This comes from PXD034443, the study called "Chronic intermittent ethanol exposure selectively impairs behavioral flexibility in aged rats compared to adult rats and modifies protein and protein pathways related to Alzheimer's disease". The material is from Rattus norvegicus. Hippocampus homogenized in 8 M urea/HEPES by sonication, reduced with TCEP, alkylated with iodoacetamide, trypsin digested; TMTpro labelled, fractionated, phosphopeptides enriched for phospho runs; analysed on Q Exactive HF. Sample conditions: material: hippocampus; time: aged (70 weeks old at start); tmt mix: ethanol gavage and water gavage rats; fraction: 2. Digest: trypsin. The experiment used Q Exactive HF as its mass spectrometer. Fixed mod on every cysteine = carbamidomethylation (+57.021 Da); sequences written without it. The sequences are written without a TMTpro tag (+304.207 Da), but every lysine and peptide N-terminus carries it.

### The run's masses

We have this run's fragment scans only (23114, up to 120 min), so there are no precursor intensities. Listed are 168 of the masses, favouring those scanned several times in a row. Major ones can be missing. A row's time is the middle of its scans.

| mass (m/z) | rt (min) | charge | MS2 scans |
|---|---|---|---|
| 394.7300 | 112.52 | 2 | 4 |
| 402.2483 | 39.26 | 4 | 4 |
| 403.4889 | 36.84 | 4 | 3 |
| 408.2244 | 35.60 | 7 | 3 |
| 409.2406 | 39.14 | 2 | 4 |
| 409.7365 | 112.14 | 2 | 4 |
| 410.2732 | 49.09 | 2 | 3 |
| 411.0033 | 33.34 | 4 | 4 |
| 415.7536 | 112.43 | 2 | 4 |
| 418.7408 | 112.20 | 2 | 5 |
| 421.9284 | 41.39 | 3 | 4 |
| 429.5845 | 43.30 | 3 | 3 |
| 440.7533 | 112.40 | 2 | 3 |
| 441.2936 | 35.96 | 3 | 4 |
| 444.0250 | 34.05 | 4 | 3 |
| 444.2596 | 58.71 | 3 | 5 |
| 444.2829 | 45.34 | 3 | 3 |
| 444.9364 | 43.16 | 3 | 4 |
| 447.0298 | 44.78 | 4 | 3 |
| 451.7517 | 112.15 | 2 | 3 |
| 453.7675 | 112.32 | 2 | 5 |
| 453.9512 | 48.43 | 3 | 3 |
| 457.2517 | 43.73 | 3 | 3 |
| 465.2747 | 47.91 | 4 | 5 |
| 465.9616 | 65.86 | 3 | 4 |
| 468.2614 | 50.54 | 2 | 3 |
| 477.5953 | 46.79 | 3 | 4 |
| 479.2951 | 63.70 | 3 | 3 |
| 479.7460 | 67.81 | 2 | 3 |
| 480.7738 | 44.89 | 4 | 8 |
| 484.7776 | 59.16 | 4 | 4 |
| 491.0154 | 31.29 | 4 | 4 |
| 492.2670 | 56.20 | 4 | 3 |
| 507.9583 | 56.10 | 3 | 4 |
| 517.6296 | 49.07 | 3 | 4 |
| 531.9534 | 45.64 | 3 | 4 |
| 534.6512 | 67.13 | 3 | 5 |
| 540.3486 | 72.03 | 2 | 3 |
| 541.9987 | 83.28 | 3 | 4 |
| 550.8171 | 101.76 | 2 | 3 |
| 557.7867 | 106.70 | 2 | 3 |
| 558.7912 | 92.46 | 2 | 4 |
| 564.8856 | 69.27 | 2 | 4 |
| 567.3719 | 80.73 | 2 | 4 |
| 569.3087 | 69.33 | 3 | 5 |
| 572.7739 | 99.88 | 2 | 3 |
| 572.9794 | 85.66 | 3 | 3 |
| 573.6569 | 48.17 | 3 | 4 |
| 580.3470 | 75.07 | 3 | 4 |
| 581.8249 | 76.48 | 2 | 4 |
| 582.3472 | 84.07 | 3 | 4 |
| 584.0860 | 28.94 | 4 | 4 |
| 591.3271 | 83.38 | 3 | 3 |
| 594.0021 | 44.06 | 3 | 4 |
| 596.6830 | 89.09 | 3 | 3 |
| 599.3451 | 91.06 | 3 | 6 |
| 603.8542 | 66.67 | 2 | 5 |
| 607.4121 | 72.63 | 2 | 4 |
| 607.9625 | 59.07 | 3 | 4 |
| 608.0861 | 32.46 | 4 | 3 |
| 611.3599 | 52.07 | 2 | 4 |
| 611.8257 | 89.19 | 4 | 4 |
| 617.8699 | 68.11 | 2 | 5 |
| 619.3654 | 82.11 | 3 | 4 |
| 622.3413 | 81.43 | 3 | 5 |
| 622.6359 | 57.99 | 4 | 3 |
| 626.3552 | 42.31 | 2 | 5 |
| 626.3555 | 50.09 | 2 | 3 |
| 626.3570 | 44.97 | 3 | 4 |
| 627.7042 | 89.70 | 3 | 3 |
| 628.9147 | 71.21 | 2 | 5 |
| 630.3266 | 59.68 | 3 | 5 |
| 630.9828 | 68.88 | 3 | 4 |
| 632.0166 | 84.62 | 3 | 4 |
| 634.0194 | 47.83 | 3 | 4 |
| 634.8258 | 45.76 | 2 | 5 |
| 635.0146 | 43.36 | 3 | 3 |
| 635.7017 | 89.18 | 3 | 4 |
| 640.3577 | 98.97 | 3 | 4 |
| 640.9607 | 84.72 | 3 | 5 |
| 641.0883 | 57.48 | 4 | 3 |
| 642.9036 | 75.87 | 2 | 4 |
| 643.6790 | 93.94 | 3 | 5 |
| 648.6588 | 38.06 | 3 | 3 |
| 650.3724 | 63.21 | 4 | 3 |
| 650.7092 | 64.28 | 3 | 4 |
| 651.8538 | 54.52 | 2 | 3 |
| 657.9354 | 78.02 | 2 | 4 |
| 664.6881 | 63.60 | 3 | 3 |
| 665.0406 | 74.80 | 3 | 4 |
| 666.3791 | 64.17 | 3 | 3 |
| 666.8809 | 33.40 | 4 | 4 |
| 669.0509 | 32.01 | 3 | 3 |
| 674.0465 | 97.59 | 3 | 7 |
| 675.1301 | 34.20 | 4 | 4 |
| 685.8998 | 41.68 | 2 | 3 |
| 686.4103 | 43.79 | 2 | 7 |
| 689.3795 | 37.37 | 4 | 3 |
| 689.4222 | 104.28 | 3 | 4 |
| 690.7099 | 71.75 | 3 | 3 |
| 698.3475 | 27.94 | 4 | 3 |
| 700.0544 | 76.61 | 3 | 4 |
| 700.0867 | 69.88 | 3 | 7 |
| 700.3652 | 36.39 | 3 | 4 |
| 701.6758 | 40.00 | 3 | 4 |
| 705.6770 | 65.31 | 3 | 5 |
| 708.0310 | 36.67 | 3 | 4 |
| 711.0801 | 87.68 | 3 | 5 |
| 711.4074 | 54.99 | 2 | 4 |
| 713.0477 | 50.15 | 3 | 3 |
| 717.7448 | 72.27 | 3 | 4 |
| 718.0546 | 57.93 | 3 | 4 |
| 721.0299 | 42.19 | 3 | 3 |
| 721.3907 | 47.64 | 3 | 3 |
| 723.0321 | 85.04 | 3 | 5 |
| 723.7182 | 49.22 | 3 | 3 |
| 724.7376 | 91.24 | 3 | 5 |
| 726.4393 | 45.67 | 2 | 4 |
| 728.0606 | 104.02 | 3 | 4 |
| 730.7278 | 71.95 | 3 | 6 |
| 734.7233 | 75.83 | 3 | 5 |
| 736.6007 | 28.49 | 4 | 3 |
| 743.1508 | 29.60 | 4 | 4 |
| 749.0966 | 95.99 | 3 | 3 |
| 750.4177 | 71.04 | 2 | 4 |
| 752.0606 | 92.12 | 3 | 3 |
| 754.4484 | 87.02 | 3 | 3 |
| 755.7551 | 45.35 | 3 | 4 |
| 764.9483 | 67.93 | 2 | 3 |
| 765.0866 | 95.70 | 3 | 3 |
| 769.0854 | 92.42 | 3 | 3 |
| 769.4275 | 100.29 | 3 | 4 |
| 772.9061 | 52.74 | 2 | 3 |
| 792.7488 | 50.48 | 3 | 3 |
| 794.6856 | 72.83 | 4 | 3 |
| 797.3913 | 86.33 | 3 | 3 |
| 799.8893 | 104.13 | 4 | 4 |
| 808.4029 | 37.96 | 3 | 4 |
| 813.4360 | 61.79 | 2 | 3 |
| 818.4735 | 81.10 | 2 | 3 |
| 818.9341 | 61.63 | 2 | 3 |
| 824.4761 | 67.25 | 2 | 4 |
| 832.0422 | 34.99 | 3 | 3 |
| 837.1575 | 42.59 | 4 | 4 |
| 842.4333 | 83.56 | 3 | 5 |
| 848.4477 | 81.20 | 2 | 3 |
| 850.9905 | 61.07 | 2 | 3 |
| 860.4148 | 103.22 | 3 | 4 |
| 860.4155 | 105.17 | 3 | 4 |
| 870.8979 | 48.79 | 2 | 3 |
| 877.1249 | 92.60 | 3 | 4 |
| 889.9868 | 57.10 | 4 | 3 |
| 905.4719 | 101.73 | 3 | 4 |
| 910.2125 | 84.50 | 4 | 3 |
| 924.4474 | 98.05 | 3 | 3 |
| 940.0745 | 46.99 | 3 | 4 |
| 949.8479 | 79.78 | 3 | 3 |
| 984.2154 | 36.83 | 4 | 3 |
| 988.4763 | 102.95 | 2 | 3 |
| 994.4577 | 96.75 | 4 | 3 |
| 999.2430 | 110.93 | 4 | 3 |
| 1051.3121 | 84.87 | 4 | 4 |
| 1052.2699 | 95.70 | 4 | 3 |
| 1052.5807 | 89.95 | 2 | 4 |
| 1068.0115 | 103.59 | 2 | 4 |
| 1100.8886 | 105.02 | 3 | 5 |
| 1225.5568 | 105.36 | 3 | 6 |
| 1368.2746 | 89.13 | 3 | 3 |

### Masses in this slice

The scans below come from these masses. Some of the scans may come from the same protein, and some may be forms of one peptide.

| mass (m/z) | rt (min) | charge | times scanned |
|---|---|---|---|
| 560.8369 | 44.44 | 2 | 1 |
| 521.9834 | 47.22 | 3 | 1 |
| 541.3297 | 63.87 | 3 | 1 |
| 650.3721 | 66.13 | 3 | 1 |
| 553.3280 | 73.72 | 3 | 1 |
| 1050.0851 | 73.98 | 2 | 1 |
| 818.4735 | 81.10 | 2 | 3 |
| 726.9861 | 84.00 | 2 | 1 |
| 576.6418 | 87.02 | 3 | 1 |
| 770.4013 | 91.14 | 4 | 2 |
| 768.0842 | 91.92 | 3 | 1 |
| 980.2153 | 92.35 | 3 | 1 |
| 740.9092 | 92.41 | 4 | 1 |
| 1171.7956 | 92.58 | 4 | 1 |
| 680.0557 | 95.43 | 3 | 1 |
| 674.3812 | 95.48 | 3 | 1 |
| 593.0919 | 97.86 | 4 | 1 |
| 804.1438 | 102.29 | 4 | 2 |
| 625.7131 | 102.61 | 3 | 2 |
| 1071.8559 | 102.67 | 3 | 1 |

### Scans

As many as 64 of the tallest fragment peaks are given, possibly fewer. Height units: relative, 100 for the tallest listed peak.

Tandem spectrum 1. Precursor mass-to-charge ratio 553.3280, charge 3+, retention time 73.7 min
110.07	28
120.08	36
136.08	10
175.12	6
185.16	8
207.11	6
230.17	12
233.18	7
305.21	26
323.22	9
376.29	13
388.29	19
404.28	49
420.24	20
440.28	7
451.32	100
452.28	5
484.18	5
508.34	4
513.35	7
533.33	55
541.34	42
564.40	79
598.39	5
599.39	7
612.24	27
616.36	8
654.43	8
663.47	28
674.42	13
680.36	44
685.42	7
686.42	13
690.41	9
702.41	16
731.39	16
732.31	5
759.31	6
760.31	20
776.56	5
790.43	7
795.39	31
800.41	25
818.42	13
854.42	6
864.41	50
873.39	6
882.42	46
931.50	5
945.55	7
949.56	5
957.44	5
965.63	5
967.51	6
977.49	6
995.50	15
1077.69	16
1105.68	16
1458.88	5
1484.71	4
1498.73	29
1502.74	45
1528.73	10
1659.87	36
Candidate: DIM[Oxidation]DSLVLK
Chance of being right: 0.99
Protein: Leucine rich repeat containing 47 (Lrrc47, F1LT49)
Peak identities: [(305.21, "whole tag"), (420.24, "b1"), (451.32, "y1"), (533.33, "b2"), (564.40, "y2"), (616.36, "b3-CH4SO"), (663.47, "y3"), (680.36, "b3"), (731.39, "b4-CH4SO"), (776.56, "y4"), (795.39, "b4"), (818.42, "b5-CH4SO"), (854.42, "a5"), (864.41, "b5-H2O"), (882.42, "b5"), (931.50, "b6-CH4SO"), (967.51, "a6"), (977.49, "b6-H2O"), (995.50, "b6")]

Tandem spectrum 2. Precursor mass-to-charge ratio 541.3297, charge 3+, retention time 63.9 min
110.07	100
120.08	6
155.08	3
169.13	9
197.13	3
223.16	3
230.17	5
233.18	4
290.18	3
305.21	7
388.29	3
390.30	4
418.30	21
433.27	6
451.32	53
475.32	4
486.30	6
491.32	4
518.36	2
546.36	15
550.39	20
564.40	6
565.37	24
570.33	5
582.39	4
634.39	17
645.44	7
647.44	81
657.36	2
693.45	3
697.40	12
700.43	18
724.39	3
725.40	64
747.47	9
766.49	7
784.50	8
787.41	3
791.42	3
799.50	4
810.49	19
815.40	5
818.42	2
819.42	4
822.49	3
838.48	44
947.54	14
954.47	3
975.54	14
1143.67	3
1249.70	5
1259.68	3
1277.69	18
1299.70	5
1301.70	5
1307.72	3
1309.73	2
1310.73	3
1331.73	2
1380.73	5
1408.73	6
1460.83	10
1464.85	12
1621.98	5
Candidate: LFCLHPVK
Chance of being right: 0.99
Protein: Ubiquitin carboxyl-terminal hydrolase 47 (Usp47, A0A8I6A571)
Peak identities: [(110.07, "Imm-H"), (120.08, "Imm-F"), (169.13, "internal PV-CO"), (197.13, "internal PV"), (305.21, "whole tag"), (390.30, "a1"), (418.30, "b1"), (451.32, "y1"), (550.39, "y2"), (565.37, "b2"), (647.44, "y3"), (697.40, "a3"), (725.40, "b3"), (766.49, "y4-H2O"), (784.50, "y4"), (810.49, "a4"), (838.48, "b4"), (947.54, "a5"), (975.54, "b5"), (1621.98, "precursor")]

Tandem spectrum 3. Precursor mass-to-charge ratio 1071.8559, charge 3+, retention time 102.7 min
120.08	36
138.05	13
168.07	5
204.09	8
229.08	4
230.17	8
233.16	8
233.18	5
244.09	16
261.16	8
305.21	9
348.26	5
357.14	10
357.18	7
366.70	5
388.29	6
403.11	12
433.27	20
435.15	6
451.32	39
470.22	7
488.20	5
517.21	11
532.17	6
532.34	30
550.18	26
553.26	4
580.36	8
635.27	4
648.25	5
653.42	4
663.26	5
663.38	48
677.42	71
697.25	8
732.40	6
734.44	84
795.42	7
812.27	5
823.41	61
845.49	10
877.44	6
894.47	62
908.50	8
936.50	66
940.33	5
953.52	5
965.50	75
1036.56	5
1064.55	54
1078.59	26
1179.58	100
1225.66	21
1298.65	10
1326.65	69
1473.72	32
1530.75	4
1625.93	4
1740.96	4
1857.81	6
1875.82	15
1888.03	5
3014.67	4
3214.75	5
Candidate: QVMCLQDFFGDDDIFIACGPEK
Chance of being right: 0.99
Protein: Serine/threonine-protein kinase DCLK1 (Dclk1, A0A8I5ZWQ8)
Peak identities: [(120.08, "Imm-F"), (233.16, "internal IF-CO"), (244.09, "internal QD"), (261.16, "internal IF"), (305.21, "whole tag"), (357.18, "internal LQD"), (403.11, "internal GDDD"), (433.27, "b1"), (435.15, "internal FGDD"), (451.32, "y1"), (517.21, "internal CLQD"), (532.34, "b2"), (580.36, "y2"), (663.38, "b3"), (677.42, "y3"), (734.44, "y4"), (795.42, "a4"), (823.41, "b4"), (877.44, "y5-NH3"), (894.47, "y5"), (908.50, "a5"), (936.50, "b5"), (965.50, "y6"), (1036.56, "a6"), (1064.55, "b6"), (1078.59, "y7"), (1179.58, "b7"), (1225.66, "y8"), (1298.65, "a8"), (1326.65, "b8"), (1473.72, "b9"), (1530.75, "b10"), (1857.81, "b13-H2O"), (1875.82, "b13")]

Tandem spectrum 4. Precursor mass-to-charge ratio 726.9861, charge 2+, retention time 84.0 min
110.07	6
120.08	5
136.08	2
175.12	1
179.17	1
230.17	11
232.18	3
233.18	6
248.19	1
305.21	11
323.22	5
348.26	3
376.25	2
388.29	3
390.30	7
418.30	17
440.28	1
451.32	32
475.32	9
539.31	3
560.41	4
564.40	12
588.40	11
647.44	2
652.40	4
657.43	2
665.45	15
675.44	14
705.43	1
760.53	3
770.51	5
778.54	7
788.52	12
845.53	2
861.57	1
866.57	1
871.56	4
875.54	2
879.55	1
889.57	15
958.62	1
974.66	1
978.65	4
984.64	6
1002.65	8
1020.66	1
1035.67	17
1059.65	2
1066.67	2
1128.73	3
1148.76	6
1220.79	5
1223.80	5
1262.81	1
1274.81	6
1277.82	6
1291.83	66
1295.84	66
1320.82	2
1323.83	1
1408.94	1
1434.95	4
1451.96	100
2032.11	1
Candidate: LGLSLTLK
Chance of being right: 0.99
Protein: Autophagy related 2B (Atg2b, F1MAF8)
Peak identities: [(305.21, "whole tag"), (390.30, "a1"), (418.30, "b1"), (451.32, "y1"), (475.32, "b2"), (560.41, "a3"), (564.40, "y2"), (588.40, "b3"), (647.44, "y3-H2O"), (657.43, "b4-H2O"), (665.45, "y3"), (675.44, "b4"), (760.53, "y4-H2O"), (770.51, "b5-H2O"), (778.54, "y4"), (788.52, "b5"), (861.57, "a6"), (871.56, "b6-H2O"), (889.57, "b6"), (974.66, "a7"), (978.65, "y6"), (984.64, "b7-H2O"), (1002.65, "b7"), (1035.67, "y7")]

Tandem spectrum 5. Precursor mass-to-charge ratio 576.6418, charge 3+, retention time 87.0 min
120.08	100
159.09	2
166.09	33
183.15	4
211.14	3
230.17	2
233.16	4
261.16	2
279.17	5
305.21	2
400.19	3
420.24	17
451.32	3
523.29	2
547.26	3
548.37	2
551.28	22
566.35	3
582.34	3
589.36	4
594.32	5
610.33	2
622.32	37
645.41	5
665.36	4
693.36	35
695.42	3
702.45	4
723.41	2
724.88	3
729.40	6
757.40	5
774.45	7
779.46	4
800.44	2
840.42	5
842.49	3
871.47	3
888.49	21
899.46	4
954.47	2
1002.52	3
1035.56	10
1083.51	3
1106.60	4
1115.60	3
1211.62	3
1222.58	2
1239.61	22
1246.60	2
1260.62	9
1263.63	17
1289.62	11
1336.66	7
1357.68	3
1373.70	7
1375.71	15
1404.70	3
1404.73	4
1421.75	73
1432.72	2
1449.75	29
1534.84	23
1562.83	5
Candidate: DMAAFNERPIIF
Chance of being right: 0.99
Protein: NADP-dependent malic enzyme (Me1, P13697)
Peak identities: [(120.08, "Imm-F"), (166.09, "y1"), (183.15, "internal PI-CO"), (211.14, "internal PI"), (261.16, "y2-H2O"), (279.17, "y2"), (305.21, "whole tag"), (400.19, "internal NER"), (420.24, "b1"), (523.29, "a2"), (547.26, "internal FNER"), (551.28, "b2"), (594.32, "a3"), (622.32, "b3"), (645.41, "y5"), (665.36, "a4"), (693.36, "b4"), (774.45, "y6"), (840.42, "b5"), (871.47, "y7-NH3"), (888.49, "y7"), (954.47, "b6"), (1035.56, "y8"), (1083.51, "b7"), (1106.60, "y9"), (1211.62, "a8"), (1222.58, "b8-NH3"), (1239.61, "b8"), (1336.66, "b9"), (1421.75, "a10"), (1432.72, "b10-NH3"), (1449.75, "b10"), (1534.84, "a11"), (1562.83, "b11")]

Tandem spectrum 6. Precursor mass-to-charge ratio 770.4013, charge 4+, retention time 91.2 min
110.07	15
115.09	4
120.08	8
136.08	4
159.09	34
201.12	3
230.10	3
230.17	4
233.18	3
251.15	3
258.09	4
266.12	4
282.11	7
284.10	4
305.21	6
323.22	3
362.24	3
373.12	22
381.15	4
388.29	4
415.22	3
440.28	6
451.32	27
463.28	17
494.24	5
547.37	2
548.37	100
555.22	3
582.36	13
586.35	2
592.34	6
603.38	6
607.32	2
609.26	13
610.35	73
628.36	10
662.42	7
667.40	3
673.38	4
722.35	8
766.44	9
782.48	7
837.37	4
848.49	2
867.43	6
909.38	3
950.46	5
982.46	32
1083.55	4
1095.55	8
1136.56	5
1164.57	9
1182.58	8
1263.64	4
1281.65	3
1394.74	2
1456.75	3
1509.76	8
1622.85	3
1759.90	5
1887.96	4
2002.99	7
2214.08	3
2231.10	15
Candidate: GTFPCDISVLDIHQDLDWNPK
Chance of being right: 0.99
Protein: Ubiquitin carboxyl-terminal hydrolase 47 (Usp47, A0A8I6A571)
Peak identities: [(110.07, "Imm-H"), (120.08, "Imm-F"), (159.09, "Imm-W"), (201.12, "internal IS"), (230.10, "internal PC-CO"), (251.15, "internal IH"), (258.09, "internal PC"), (266.12, "internal HQ"), (305.21, "whole tag"), (362.24, "b1"), (373.12, "internal PCD"), (381.15, "internal HQD"), (415.22, "internal DISV"), (451.32, "y1"), (463.28, "b2"), (494.24, "internal DIHQ"), (548.37, "y2"), (582.36, "a3"), (592.34, "b3-H2O"), (610.35, "b3"), (662.42, "y3"), (848.49, "y4"), (867.43, "b5"), (982.46, "b6"), (1095.55, "b7"), (1164.57, "b8-H2O"), (1182.58, "b8"), (1263.64, "b9-H2O"), (1281.65, "b9"), (1394.74, "b10"), (1456.75, "y9"), (1509.76, "b11"), (1622.85, "b12"), (1759.90, "b13"), (1887.96, "b14"), (2002.99, "b15"), (2214.08, "b17-NH3"), (2231.10, "b17")]

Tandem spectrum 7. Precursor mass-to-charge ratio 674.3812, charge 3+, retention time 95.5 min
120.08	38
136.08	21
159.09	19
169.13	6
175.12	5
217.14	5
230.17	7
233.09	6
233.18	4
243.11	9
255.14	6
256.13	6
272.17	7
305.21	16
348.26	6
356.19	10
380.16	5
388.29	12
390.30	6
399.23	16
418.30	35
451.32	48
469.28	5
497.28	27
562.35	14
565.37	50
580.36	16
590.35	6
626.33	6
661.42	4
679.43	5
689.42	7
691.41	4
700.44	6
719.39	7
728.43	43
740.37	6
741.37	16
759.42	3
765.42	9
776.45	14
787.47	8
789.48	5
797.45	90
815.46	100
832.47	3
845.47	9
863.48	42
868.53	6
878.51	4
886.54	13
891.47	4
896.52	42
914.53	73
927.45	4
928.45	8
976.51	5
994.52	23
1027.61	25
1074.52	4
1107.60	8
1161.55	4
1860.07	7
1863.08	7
Candidate: LFYSVLMSN[Ammonia-loss]VEK
Chance of being right: 0.75
Protein: NADP-dependent malic enzyme (Me1, P13697), if the peptide is right
Peak identities: [(120.08, "Imm-F"), (136.08, "Imm-Y"), (305.21, "whole tag"), (390.30, "a1"), (418.30, "b1"), (451.32, "y1"), (562.35, "y2-H2O"), (565.37, "b2"), (580.36, "y2"), (661.42, "y3-H2O"), (679.43, "y3"), (700.44, "a3"), (728.43, "b3"), (759.42, "y4-NH3"), (776.45, "y4"), (787.47, "a4"), (797.45, "b4-H2O"), (815.46, "b4"), (845.47, "y5-H2O"), (863.48, "y5"), (886.54, "a5"), (896.52, "b5-H2O"), (914.53, "b5"), (976.51, "y6-H2O"), (994.52, "y6"), (1027.61, "b6"), (1107.60, "y7")]

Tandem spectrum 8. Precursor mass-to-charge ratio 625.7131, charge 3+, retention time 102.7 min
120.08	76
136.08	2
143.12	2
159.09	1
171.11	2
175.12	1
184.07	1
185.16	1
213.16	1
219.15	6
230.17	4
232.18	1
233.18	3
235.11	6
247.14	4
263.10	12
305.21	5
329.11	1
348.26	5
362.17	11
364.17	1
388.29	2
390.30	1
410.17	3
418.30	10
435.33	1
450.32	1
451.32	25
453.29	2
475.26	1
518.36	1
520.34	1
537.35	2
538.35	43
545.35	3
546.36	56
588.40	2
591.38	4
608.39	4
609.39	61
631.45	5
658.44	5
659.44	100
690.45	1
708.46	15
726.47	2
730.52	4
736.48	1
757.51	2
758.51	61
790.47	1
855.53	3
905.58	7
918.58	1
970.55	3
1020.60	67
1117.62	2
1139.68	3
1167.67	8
Candidate: LQIVFDFVASK
Chance of being right: 0.99
Protein: FAS-associated factor 1 (Faf1, Q924K2)
Peak identities: [(120.08, "Imm-F"), (143.12, "internal VA-CO"), (171.11, "internal VA"), (185.16, "internal IV-CO"), (213.16, "internal IV"), (219.15, "internal VF-CO"), (235.11, "internal FD-CO"), (247.14, "internal VF"), (263.10, "internal FD"), (305.21, "whole tag"), (362.17, "internal VFD"), (390.30, "a1"), (410.17, "internal FDF"), (418.30, "b1"), (451.32, "y1"), (475.26, "internal IVFD"), (518.36, "a2"), (520.34, "y2-H2O"), (538.35, "y2"), (546.36, "b2"), (591.38, "y3-H2O"), (609.39, "y3"), (631.45, "a3"), (659.44, "b3"), (690.45, "y4-H2O"), (708.46, "y4"), (730.52, "a4"), (758.51, "b4"), (855.53, "y5"), (905.58, "b5"), (970.55, "y6"), (1020.60, "b6"), (1117.62, "y7"), (1139.68, "a7"), (1167.67, "b7")]

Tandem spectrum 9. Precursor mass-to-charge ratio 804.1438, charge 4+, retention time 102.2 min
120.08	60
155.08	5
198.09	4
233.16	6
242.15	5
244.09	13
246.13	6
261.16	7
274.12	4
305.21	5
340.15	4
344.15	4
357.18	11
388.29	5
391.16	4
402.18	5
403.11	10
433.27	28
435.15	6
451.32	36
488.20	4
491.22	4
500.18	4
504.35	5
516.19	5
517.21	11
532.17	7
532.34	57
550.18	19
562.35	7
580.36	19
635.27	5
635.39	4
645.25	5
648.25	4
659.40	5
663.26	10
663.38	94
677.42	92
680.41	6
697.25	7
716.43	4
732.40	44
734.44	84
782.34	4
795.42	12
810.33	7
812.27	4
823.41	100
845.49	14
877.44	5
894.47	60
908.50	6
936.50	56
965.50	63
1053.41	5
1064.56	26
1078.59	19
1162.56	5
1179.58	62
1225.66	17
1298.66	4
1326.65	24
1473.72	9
Same neutral mass as scan 3, in a different charge state and at about the same time. Recurring here: scan 3's y1, y2, y3, y4, y5, y6, y7 and y8.
Candidate: QVMCLQDFFGDDDIFIACGPEK
Chance of being right: 0.99
Protein: Serine/threonine-protein kinase DCLK1 (Dclk1, A0A8I5ZWQ8)
Peak identities: [(120.08, "Imm-F"), (155.08, "internal GP"), (233.16, "internal IF-CO"), (242.15, "internal LQ"), (244.09, "internal QD"), (246.13, "internal CL-CO"), (261.16, "internal IF"), (274.12, "internal CL"), (305.21, "whole tag"), (344.15, "internal DDI"), (357.18, "internal LQD"), (391.16, "internal QDF"), (402.18, "internal CLQ"), (403.11, "internal GDDD"), (433.27, "b1"), (435.15, "internal FGDD"), (451.32, "y1"), (491.22, "internal DDIF"), (504.35, "a2"), (517.21, "internal CLQD"), (532.34, "b2"), (562.35, "y2-H2O"), (580.36, "y2"), (635.39, "a3"), (659.40, "y3-H2O"), (663.38, "b3"), (677.42, "y3"), (716.43, "y4-H2O"), (734.44, "y4"), (795.42, "a4"), (823.41, "b4"), (877.44, "y5-NH3"), (894.47, "y5"), (908.50, "a5"), (936.50, "b5"), (965.50, "y6"), (1064.56, "b6"), (1078.59, "y7"), (1162.56, "b7-NH3"), (1179.58, "b7"), (1225.66, "y8"), (1298.66, "a8"), (1326.65, "b8"), (1473.72, "b9")]

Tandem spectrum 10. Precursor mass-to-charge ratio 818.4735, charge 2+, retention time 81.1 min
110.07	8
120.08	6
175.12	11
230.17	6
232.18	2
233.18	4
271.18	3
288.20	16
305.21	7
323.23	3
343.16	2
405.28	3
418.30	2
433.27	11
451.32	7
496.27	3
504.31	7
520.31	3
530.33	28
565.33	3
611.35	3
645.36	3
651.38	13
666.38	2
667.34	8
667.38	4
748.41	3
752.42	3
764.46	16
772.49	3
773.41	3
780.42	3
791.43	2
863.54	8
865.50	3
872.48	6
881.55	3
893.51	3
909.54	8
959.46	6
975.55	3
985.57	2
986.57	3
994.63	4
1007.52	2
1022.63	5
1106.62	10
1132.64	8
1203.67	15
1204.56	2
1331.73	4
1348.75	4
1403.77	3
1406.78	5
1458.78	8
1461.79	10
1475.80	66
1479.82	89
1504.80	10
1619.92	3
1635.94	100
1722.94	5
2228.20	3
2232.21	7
Candidate: QAFIVQDLEIR
Chance of being right: 0.99
Protein: Autophagy related 2B (Atg2b, F1MAF8)
Peak identities: [(120.08, "Imm-F"), (175.12, "y1"), (271.18, "y2-NH3"), (288.20, "y2"), (305.21, "whole tag"), (343.16, "internal VQD"), (405.28, "a1"), (433.27, "b1"), (504.31, "b2"), (530.33, "y4"), (645.36, "y5"), (651.38, "b3"), (764.46, "b4"), (773.41, "y6"), (863.54, "b5"), (872.48, "y7"), (985.57, "y8"), (986.57, "y8 M+1"), (1106.62, "b7"), (1132.64, "y9"), (1203.67, "y10"), (1348.75, "b9"), (1635.94, "precursor")]

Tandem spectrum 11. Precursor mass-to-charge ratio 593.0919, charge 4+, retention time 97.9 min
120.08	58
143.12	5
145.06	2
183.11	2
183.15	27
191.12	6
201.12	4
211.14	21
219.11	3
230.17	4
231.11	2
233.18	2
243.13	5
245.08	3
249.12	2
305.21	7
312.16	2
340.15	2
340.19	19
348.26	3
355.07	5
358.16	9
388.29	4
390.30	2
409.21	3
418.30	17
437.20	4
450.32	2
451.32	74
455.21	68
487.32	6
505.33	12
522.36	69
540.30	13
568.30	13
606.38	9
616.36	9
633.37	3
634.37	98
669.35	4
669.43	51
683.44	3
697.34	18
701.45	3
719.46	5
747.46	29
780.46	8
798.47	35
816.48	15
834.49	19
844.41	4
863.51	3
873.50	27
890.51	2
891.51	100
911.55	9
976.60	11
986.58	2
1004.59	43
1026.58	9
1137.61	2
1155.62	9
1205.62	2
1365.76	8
Candidate: LSEISGIPLEDIEFAK
Chance of being right: 0.99
Protein: Ubiquitin carboxyl-terminal hydrolase 47 (Usp47, A0A8I6A571)
Peak identities: [(120.08, "Imm-F"), (145.06, "internal SG"), (183.11, "internal IS-H2O"), (183.15, "internal IP-CO"), (191.12, "internal FA-CO"), (201.12, "internal IS"), (211.14, "internal IP"), (219.11, "internal FA"), (243.13, "internal EI"), (245.08, "internal ED"), (305.21, "whole tag"), (340.15, "internal LED-H2O"), (340.19, "internal PLE"), (358.16, "internal LED"), (390.30, "a1"), (418.30, "b1"), (451.32, "y1"), (455.21, "internal PLED"), (487.32, "b2-H2O"), (505.33, "b2"), (522.36, "y2"), (568.30, "internal PLEDI"), (606.38, "a3"), (616.36, "b3-H2O"), (634.37, "b3"), (669.43, "y3"), (697.34, "internal PLEDIE"), (719.46, "a4"), (747.46, "b4"), (780.46, "y4-H2O"), (798.47, "y4"), (816.48, "b5-H2O"), (834.49, "b5"), (863.51, "a6"), (873.50, "b6-H2O"), (891.51, "b6"), (911.55, "y5"), (976.60, "a7"), (986.58, "b7-H2O"), (1004.59, "b7"), (1026.58, "y6"), (1137.61, "y7-H2O"), (1155.62, "y7"), (1365.76, "y9")]

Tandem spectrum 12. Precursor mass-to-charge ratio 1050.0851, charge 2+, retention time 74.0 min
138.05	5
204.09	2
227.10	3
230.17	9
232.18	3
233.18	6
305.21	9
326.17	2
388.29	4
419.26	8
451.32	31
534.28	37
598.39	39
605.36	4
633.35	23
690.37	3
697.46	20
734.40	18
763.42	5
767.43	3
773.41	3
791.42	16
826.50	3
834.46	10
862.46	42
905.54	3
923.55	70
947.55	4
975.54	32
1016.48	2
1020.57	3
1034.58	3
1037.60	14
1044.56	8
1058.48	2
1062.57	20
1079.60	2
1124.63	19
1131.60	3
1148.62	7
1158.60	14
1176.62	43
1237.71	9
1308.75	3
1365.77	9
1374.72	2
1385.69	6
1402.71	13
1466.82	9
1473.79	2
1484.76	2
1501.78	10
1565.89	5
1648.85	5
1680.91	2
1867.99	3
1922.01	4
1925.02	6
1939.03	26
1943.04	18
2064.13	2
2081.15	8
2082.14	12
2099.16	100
Candidate: NDVTGALSNPEVFK
Chance of being right: 0.99
Protein: Ribosyldihydronicotinamide dehydrogenase [quinone] (Nqo2, Q6AY80)
Peak identities: [(227.10, "internal PE"), (305.21, "whole tag"), (326.17, "internal PEV"), (419.26, "b1"), (451.32, "y1"), (534.28, "b2"), (598.39, "y2"), (605.36, "a3"), (633.35, "b3"), (697.46, "y3"), (734.40, "b4"), (773.41, "b5-H2O"), (791.42, "b5"), (826.50, "y4"), (834.46, "a6"), (862.46, "b6"), (905.54, "y5-H2O"), (923.55, "y5"), (947.55, "a7"), (975.54, "b7"), (1020.57, "y6-NH3"), (1034.58, "a8"), (1037.60, "y6"), (1044.56, "b8-H2O"), (1062.57, "b8"), (1124.63, "y7"), (1148.62, "a9"), (1158.60, "b9-H2O"), (1176.62, "b9"), (1237.71, "y8"), (1308.75, "y9"), (1365.77, "y10"), (1374.72, "a11"), (1385.69, "b11-NH3"), (1402.71, "b11"), (1466.82, "y11"), (1473.79, "a12"), (1484.76, "b12-NH3"), (1501.78, "b12"), (1565.89, "y12"), (1648.85, "b13"), (1680.91, "y13"), (2099.16, "precursor")]

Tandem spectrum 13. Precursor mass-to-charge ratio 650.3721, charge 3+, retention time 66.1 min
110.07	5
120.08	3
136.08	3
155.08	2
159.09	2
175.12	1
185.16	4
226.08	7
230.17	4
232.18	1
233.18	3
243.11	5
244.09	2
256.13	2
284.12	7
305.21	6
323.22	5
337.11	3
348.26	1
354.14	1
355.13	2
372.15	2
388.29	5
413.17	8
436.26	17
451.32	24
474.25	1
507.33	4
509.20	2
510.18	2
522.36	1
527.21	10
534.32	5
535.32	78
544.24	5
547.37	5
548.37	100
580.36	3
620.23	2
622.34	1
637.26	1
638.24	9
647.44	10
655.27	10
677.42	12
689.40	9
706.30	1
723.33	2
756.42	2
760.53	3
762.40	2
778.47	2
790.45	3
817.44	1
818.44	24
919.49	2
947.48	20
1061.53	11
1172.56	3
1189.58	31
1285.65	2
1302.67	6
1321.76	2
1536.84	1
Candidate: MVPGEENQLVPK
Chance of being right: 0.99
Protein: Ubiquitin carboxyl-terminal hydrolase 47 (Usp47, A0A8I6A571)
Peak identities: [(155.08, "internal PG"), (226.08, "internal EN-H2O"), (243.11, "internal NQ"), (244.09, "internal EN"), (284.12, "internal PGE"), (305.21, "whole tag"), (354.14, "internal ENQ-H2O"), (372.15, "internal ENQ"), (413.17, "internal PGEE"), (436.26, "b1"), (451.32, "y1"), (507.33, "a2"), (527.21, "internal PGEEN"), (535.32, "b2"), (548.37, "y2"), (647.44, "y3"), (655.27, "internal PGEENQ"), (689.40, "b4"), (760.53, "y4"), (790.45, "a5"), (818.44, "b5"), (919.49, "a6"), (947.48, "b6"), (1061.53, "b7"), (1172.56, "b8-NH3"), (1189.58, "b8"), (1285.65, "b9-NH3"), (1302.67, "b9")]

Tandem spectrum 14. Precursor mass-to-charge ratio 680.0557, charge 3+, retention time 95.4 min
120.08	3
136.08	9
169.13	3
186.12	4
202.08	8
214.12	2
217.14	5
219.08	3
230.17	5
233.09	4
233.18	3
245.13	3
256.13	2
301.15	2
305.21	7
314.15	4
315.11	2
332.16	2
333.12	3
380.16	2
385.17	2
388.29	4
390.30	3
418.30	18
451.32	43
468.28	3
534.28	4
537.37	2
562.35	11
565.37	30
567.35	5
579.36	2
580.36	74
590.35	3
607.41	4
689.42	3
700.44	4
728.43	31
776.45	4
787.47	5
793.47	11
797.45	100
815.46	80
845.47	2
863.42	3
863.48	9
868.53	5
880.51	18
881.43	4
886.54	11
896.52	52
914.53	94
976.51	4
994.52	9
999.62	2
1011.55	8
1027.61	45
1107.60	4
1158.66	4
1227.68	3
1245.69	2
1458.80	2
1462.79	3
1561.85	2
Candidate: LFYSVLMSNVEK
Chance of being right: 0.99
Protein: NADP-dependent malic enzyme (Me1, P13697)
Peak identities: [(120.08, "Imm-F"), (136.08, "Imm-Y"), (186.12, "internal NV-CO"), (202.08, "internal SN"), (214.12, "internal NV"), (217.14, "internal LM-CO"), (219.08, "internal MS"), (245.13, "internal LM"), (301.15, "internal SNV"), (305.21, "whole tag"), (314.15, "internal LMS-H2O"), (315.11, "internal MSN-H2O"), (332.16, "internal LMS"), (333.12, "internal MSN"), (390.30, "a1"), (418.30, "b1"), (451.32, "y1"), (537.37, "a2"), (562.35, "y2-H2O"), (565.37, "b2"), (580.36, "y2"), (700.44, "a3"), (728.43, "b3"), (776.45, "y4-NH3"), (787.47, "a4"), (793.47, "y4"), (797.45, "b4-H2O"), (815.46, "b4"), (863.48, "y5-NH3"), (880.51, "y5"), (886.54, "a5"), (896.52, "b5-H2O"), (914.53, "b5"), (994.52, "y6-NH3"), (999.62, "a6"), (1011.55, "y6"), (1027.61, "b6"), (1107.60, "y7-NH3"), (1158.66, "b7"), (1227.68, "b8-H2O"), (1245.69, "b8"), (1458.80, "b10")]

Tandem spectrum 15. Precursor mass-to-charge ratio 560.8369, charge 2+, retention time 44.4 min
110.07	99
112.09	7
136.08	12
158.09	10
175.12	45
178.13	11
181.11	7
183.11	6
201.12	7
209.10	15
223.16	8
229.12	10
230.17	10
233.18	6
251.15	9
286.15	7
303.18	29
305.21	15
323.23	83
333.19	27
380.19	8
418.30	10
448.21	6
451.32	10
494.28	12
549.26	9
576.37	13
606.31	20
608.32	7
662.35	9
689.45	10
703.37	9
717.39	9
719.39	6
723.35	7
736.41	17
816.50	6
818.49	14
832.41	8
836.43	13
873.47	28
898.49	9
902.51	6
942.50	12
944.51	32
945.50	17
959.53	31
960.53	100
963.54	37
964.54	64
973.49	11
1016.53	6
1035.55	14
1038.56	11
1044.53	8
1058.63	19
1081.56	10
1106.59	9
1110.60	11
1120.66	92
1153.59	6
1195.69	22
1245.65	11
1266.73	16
Candidate: IASLEQR
Chance of being right: 0.80
Protein: Echinoderm microtubule-associated protein-like 1 (Eml1, Q4V8C3), if the peptide is right
Peak identities: [(112.09, "Imm-R-NH3"), (158.09, "y1-NH3"), (175.12, "y1"), (286.15, "y2-NH3"), (303.18, "y2"), (305.21, "whole tag"), (418.30, "b1"), (576.37, "b3"), (689.45, "b4"), (703.37, "y6"), (818.49, "b5"), (1120.66, "precursor")]

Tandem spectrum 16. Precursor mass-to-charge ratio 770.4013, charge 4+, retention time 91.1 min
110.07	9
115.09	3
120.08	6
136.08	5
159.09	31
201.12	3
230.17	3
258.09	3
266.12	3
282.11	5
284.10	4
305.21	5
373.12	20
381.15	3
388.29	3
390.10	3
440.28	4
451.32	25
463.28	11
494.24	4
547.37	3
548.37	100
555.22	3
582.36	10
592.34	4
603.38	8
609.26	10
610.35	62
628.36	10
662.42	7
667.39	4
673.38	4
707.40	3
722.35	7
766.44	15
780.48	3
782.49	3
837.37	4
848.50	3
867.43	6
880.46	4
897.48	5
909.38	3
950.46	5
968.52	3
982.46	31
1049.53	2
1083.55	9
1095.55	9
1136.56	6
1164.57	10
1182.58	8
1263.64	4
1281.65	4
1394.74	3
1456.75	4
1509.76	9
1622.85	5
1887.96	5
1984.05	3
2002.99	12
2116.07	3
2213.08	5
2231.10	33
The same precursor as scan 6 and at about the same time. The peaks in common include scan 6's b14, b15, b17, y1, y2, y3, y4 and y9.
Candidate: GTFPCDISVLDIHQDLDWNPK
Chance of being right: 0.99
Protein: Ubiquitin carboxyl-terminal hydrolase 47 (Usp47, A0A8I6A571)
Peak identities: [(110.07, "Imm-H"), (120.08, "Imm-F"), (159.09, "Imm-W"), (201.12, "internal IS"), (258.09, "internal PC"), (266.12, "internal HQ"), (305.21, "whole tag"), (373.12, "internal PCD"), (381.15, "internal HQD"), (451.32, "y1"), (463.28, "b2"), (494.24, "internal DIHQ"), (548.37, "y2"), (582.36, "a3"), (592.34, "b3-H2O"), (610.35, "b3"), (662.42, "y3"), (707.40, "b4"), (848.50, "y4"), (867.43, "b5"), (880.46, "b13++"), (982.46, "b6"), (1049.53, "b16-H2O++"), (1095.55, "b7"), (1164.57, "b8-H2O"), (1182.58, "b8"), (1263.64, "b9-H2O"), (1281.65, "b9"), (1394.74, "b10"), (1456.75, "y9"), (1509.76, "b11"), (1622.85, "b12"), (1887.96, "b14"), (1984.05, "y14"), (2002.99, "b15"), (2116.07, "b16"), (2213.08, "b17-H2O"), (2231.10, "b17")]

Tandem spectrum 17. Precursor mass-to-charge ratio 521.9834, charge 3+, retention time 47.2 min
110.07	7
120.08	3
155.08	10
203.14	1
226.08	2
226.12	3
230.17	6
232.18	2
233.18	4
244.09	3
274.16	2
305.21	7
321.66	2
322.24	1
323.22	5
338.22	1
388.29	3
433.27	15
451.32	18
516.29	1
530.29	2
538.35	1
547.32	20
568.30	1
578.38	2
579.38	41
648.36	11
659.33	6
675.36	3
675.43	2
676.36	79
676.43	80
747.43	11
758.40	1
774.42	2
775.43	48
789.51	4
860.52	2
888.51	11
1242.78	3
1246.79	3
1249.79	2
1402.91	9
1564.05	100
Candidate: QNEVLPGAK
Chance of being right: 0.99
Protein: Autophagy related 2B (Atg2b, F1MAF8)
Peak identities: [(155.08, "internal PG"), (226.08, "internal NE-H2O"), (226.12, "internal PGA"), (244.09, "internal NE"), (305.21, "whole tag"), (433.27, "b1"), (451.32, "y1"), (530.29, "b2-NH3"), (547.32, "b2"), (579.38, "y3"), (648.36, "a3"), (659.33, "b3-NH3"), (676.36, "b3"), (676.43, "y4"), (747.43, "a4"), (758.40, "b4-NH3"), (775.43, "b4"), (789.51, "y5"), (860.52, "a5"), (888.51, "b5")]

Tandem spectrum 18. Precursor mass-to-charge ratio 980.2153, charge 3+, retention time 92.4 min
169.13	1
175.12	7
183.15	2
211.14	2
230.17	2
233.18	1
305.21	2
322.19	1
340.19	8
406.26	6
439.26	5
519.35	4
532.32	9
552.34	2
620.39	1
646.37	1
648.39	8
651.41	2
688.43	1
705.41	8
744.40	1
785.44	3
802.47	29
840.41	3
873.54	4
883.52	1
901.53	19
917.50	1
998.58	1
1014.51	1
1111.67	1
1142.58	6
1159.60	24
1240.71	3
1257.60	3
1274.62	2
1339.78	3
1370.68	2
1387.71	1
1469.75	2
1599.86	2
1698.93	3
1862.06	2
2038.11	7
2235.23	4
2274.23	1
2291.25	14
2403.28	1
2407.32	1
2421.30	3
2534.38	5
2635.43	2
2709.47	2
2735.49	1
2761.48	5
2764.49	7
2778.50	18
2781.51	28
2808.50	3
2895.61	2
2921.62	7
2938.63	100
Candidate: TLEGPVPLEVIVIDQNDNRPIFR
Chance of being right: 0.99
Protein: Cadherin-13 (Cdh13, F1M7X3)
Peak identities: [(175.12, "y1"), (183.15, "internal PL-CO"), (211.14, "internal PL"), (305.21, "whole tag"), (322.19, "y2"), (340.19, "internal PLE"), (406.26, "b1"), (439.26, "internal VPLE"), (519.35, "b2"), (532.32, "y4"), (552.34, "internal PLEVI"), (620.39, "a3"), (648.39, "b3"), (651.41, "internal PLEVIV"), (688.43, "y5"), (705.41, "b4"), (785.44, "y6-NH3"), (802.47, "b5"), (873.54, "a6"), (883.52, "b6-H2O"), (901.53, "b6"), (917.50, "y7"), (998.58, "b7"), (1014.51, "y8-NH3"), (1111.67, "b8"), (1142.58, "y9-NH3"), (1159.60, "y9"), (1240.71, "b9"), (1257.60, "y10-NH3"), (1274.62, "y10"), (1339.78, "b10"), (1370.68, "y11-NH3"), (1387.71, "y11"), (1469.75, "y12-NH3"), (1599.86, "y13"), (1698.93, "y14"), (2038.11, "y17"), (2274.23, "y20-NH3"), (2291.25, "y20"), (2403.28, "y21-NH3"), (2407.32, "b19"), (2938.63, "precursor")]

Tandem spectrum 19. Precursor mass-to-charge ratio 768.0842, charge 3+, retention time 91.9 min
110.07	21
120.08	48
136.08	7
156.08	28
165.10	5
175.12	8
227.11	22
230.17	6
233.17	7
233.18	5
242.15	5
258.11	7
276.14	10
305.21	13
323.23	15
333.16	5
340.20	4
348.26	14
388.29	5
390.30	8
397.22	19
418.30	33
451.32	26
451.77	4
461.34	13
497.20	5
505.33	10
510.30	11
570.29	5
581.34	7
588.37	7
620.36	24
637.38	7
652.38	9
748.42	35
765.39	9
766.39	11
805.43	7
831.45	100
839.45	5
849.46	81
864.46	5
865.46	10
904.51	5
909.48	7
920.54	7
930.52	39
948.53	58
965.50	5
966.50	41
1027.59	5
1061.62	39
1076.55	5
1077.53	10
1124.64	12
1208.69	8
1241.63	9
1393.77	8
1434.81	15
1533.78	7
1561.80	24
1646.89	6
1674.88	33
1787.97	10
Candidate: LSDQTVLFQGAGEAALGIAH
Chance of being right: 0.99
Protein: NADP-dependent malic enzyme (Me1, P13697)
Peak identities: [(110.07, "Imm-H"), (120.08, "Imm-F"), (156.08, "y1"), (227.11, "y2"), (242.15, "internal ALG"), (258.11, "internal AGE"), (276.14, "internal FQ"), (305.21, "whole tag"), (333.16, "internal FQG"), (340.20, "y3"), (390.30, "a1"), (397.22, "y4"), (418.30, "b1"), (505.33, "b2"), (510.30, "y5"), (581.34, "y6"), (620.36, "b3"), (652.38, "y7"), (748.42, "b4"), (831.45, "b5-H2O"), (849.46, "b5"), (909.48, "y10"), (920.54, "a6"), (930.52, "b6-H2O"), (948.53, "b6"), (966.50, "y11"), (1061.62, "b7"), (1076.55, "y12-H2O"), (1077.53, "y12-NH3"), (1208.69, "b8"), (1241.63, "y13"), (1393.77, "b10")]

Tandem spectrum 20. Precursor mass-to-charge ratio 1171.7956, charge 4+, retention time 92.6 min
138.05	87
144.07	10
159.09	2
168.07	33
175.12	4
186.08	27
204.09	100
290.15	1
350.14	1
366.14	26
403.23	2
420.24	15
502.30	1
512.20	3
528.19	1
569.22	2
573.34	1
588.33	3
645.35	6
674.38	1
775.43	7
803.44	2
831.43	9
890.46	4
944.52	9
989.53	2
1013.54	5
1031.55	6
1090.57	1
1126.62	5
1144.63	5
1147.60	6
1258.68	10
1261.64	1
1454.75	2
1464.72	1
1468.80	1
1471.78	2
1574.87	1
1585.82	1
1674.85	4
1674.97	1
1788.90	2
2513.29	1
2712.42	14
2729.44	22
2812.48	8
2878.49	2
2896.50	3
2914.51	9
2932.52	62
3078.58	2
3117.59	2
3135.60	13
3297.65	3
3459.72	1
Candidate: DPAGWLSINPINGTVDTTAVLDR with an N-glycan of about 1955 Da, composition not settled
Chance of being right: 0.90
Protein: Cadherin-13 (Cdh13, F1M7X3)
Peak identities: [(138.05, "HexNAc fragment"), (144.07, "HexNAc fragment"), (159.09, "Imm-W"), (168.07, "HexNAc-2H2O"), (175.12, "y1"), (186.08, "HexNAc-H2O"), (204.09, "HexNAc"), (290.15, "y2"), (366.14, "HexHexNAc"), (403.23, "y3"), (420.24, "b1"), (502.30, "y4"), (528.19, "Hex2HexNAc"), (573.34, "y5"), (588.33, "b3"), (645.35, "b4"), (674.38, "y6"), (775.43, "y7"), (803.44, "a5"), (831.43, "b5"), (890.46, "y8"), (944.52, "b6"), (989.53, "y9"), (1013.54, "b7-H2O"), (1031.55, "b7"), (1090.57, "y10"), (1126.62, "b8-H2O"), (1144.63, "b8"), (1147.60, "y11"), (1258.68, "b9"), (1261.64, "y12"), (1454.75, "y14-NH3"), (1468.80, "b11"), (1471.78, "y14"), (1585.82, "y15"), (2729.44, "Y0"), (2932.52, "Y1"), (3135.60, "Y2"), (3297.65, "Y3"), (3459.72, "Y4")]

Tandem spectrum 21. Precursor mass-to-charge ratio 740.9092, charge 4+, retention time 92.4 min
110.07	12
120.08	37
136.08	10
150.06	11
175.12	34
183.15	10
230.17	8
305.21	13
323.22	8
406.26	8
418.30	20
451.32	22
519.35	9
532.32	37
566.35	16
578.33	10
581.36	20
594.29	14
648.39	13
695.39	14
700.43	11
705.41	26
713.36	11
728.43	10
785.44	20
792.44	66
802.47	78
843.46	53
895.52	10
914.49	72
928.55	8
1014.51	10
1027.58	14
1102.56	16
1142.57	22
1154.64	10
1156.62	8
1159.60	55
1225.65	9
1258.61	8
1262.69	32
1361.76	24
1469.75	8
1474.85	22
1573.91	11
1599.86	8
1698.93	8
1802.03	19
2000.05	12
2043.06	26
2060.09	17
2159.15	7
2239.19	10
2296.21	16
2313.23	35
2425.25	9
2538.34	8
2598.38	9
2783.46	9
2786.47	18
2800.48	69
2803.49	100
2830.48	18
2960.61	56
Compared with scan 18, the neutral mass is about 21.98 Da heavier. Shared peaks include scan 18's b3, b4, b5, y1, y4, y9, y13 and y14. Shifted by that mass: scan 18's b9 to 1262.69, b10 to 1361.76, y17 to 2060.09, y20 to 2313.23.
Candidate: TLEGPVPLEVIVIDQNDNRPIFR with a sodium ion in place of a proton (+21.982 Da) (unlocalised)
Chance of being right: 0.90
Protein: Cadherin-13 (Cdh13, F1M7X3)
Peak identities: [(120.08, "Imm-F"), (175.12, "y1"), (305.21, "whole tag"), (406.26, "b1"), (519.35, "b2"), (532.32, "y4"), (648.39, "b3"), (705.41, "b4"), (785.44, "y6-NH3"), (802.47, "b5"), (1014.51, "y8-NH3"), (1142.57, "y9-NH3"), (1159.60, "y9"), (1262.69, "b9"), (1361.76, "b10"), (1469.75, "y12-NH3"), (1474.85, "b11"), (1573.91, "b12"), (1599.86, "y13"), (1698.93, "y14"), (1802.03, "b14"), (2043.06, "y17-NH3"), (2060.09, "y17"), (2159.15, "b17"), (2239.19, "y19-NH3"), (2296.21, "y20-NH3"), (2313.23, "y20"), (2425.25, "y21-NH3"), (2538.34, "y22-NH3"), (2960.61, "precursor")]

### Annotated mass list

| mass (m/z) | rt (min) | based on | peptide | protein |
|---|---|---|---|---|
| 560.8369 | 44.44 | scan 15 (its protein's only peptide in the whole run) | IASLEQR (uncertain) | Eml1, if the peptide is right (rests on one peptide) |
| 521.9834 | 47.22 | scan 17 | QNEVLPGAK | Atg2b |
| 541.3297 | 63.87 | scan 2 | LFCLHPVK | Usp47 |
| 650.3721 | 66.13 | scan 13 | MVPGEENQLVPK | Usp47 |
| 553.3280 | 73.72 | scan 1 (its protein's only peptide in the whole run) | DIM[Oxidation]DSLVLK | Lrrc47 (rests on one peptide) |
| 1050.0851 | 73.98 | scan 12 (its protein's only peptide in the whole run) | NDVTGALSNPEVFK | Nqo2 (rests on one peptide) |
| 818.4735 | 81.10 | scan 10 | QAFIVQDLEIR | Atg2b |
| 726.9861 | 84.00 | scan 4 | LGLSLTLK | Atg2b |
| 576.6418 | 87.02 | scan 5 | DMAAFNERPIIF | Me1 |
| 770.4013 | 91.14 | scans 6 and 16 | GTFPCDISVLDIHQDLDWNPK | Usp47 |
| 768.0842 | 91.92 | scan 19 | LSDQTVLFQGAGEAALGIAH | Me1 |
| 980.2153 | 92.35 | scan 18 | TLEGPVPLEVIVIDQNDNRPIFR | Cdh13 |
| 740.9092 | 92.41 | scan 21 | TLEGPVPLEVIVIDQNDNRPIFR + a sodium ion in place of a proton (+21.982 Da) (site open) | Cdh13 |
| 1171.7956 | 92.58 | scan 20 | DPAGWLSINPINGTVDTTAVLDR, glycosylated (about 1955 Da of glycan, composition uncertain) | Cdh13 |
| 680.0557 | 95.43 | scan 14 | LFYSVLMSNVEK | Me1 |
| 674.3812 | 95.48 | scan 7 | LFYSVLMSN[Ammonia-loss]VEK (uncertain) | Me1, if the peptide is right |
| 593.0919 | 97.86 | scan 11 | LSEISGIPLEDIEFAK | Usp47 |
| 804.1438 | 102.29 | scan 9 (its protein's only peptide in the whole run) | QVMCLQDFFGDDDIFIACGPEK | Dclk1 (rests on one peptide) |
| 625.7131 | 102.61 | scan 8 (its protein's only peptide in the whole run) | LQIVFDFVASK | Faf1 (rests on one peptide) |
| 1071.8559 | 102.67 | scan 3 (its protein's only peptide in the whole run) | QVMCLQDFFGDDDIFIACGPEK | Dclk1 (rests on one peptide) |

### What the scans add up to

- Scans 2, 6, 11, 13 and 16: 4 peptides of Ubiquitin carboxyl-terminal hydrolase 47 (Usp47, A0A8I6A571). These scans cover residues 1-12, 631-638, 1279-1294 and 1297-1317 of its 1395 residues.
- Scans 4, 10 and 17: 3 peptides of Autophagy related 2B (Atg2b, F1MAF8). These scans cover residues 292-308 and 1640-1650 of its 2076 residues.
- Scans 5, 14 and 19: 3 peptides of NADP-dependent malic enzyme (Me1, P13697). These scans cover residues 85-96, 292-311 and 393-404 of its 572 residues. Scan 7 may belong here too.
- Scans 18, 20 and 21: 2 peptides of Cadherin-13 (Cdh13, F1M7X3). These scans cover residues 254-276 and 549-571 of its 744 residues.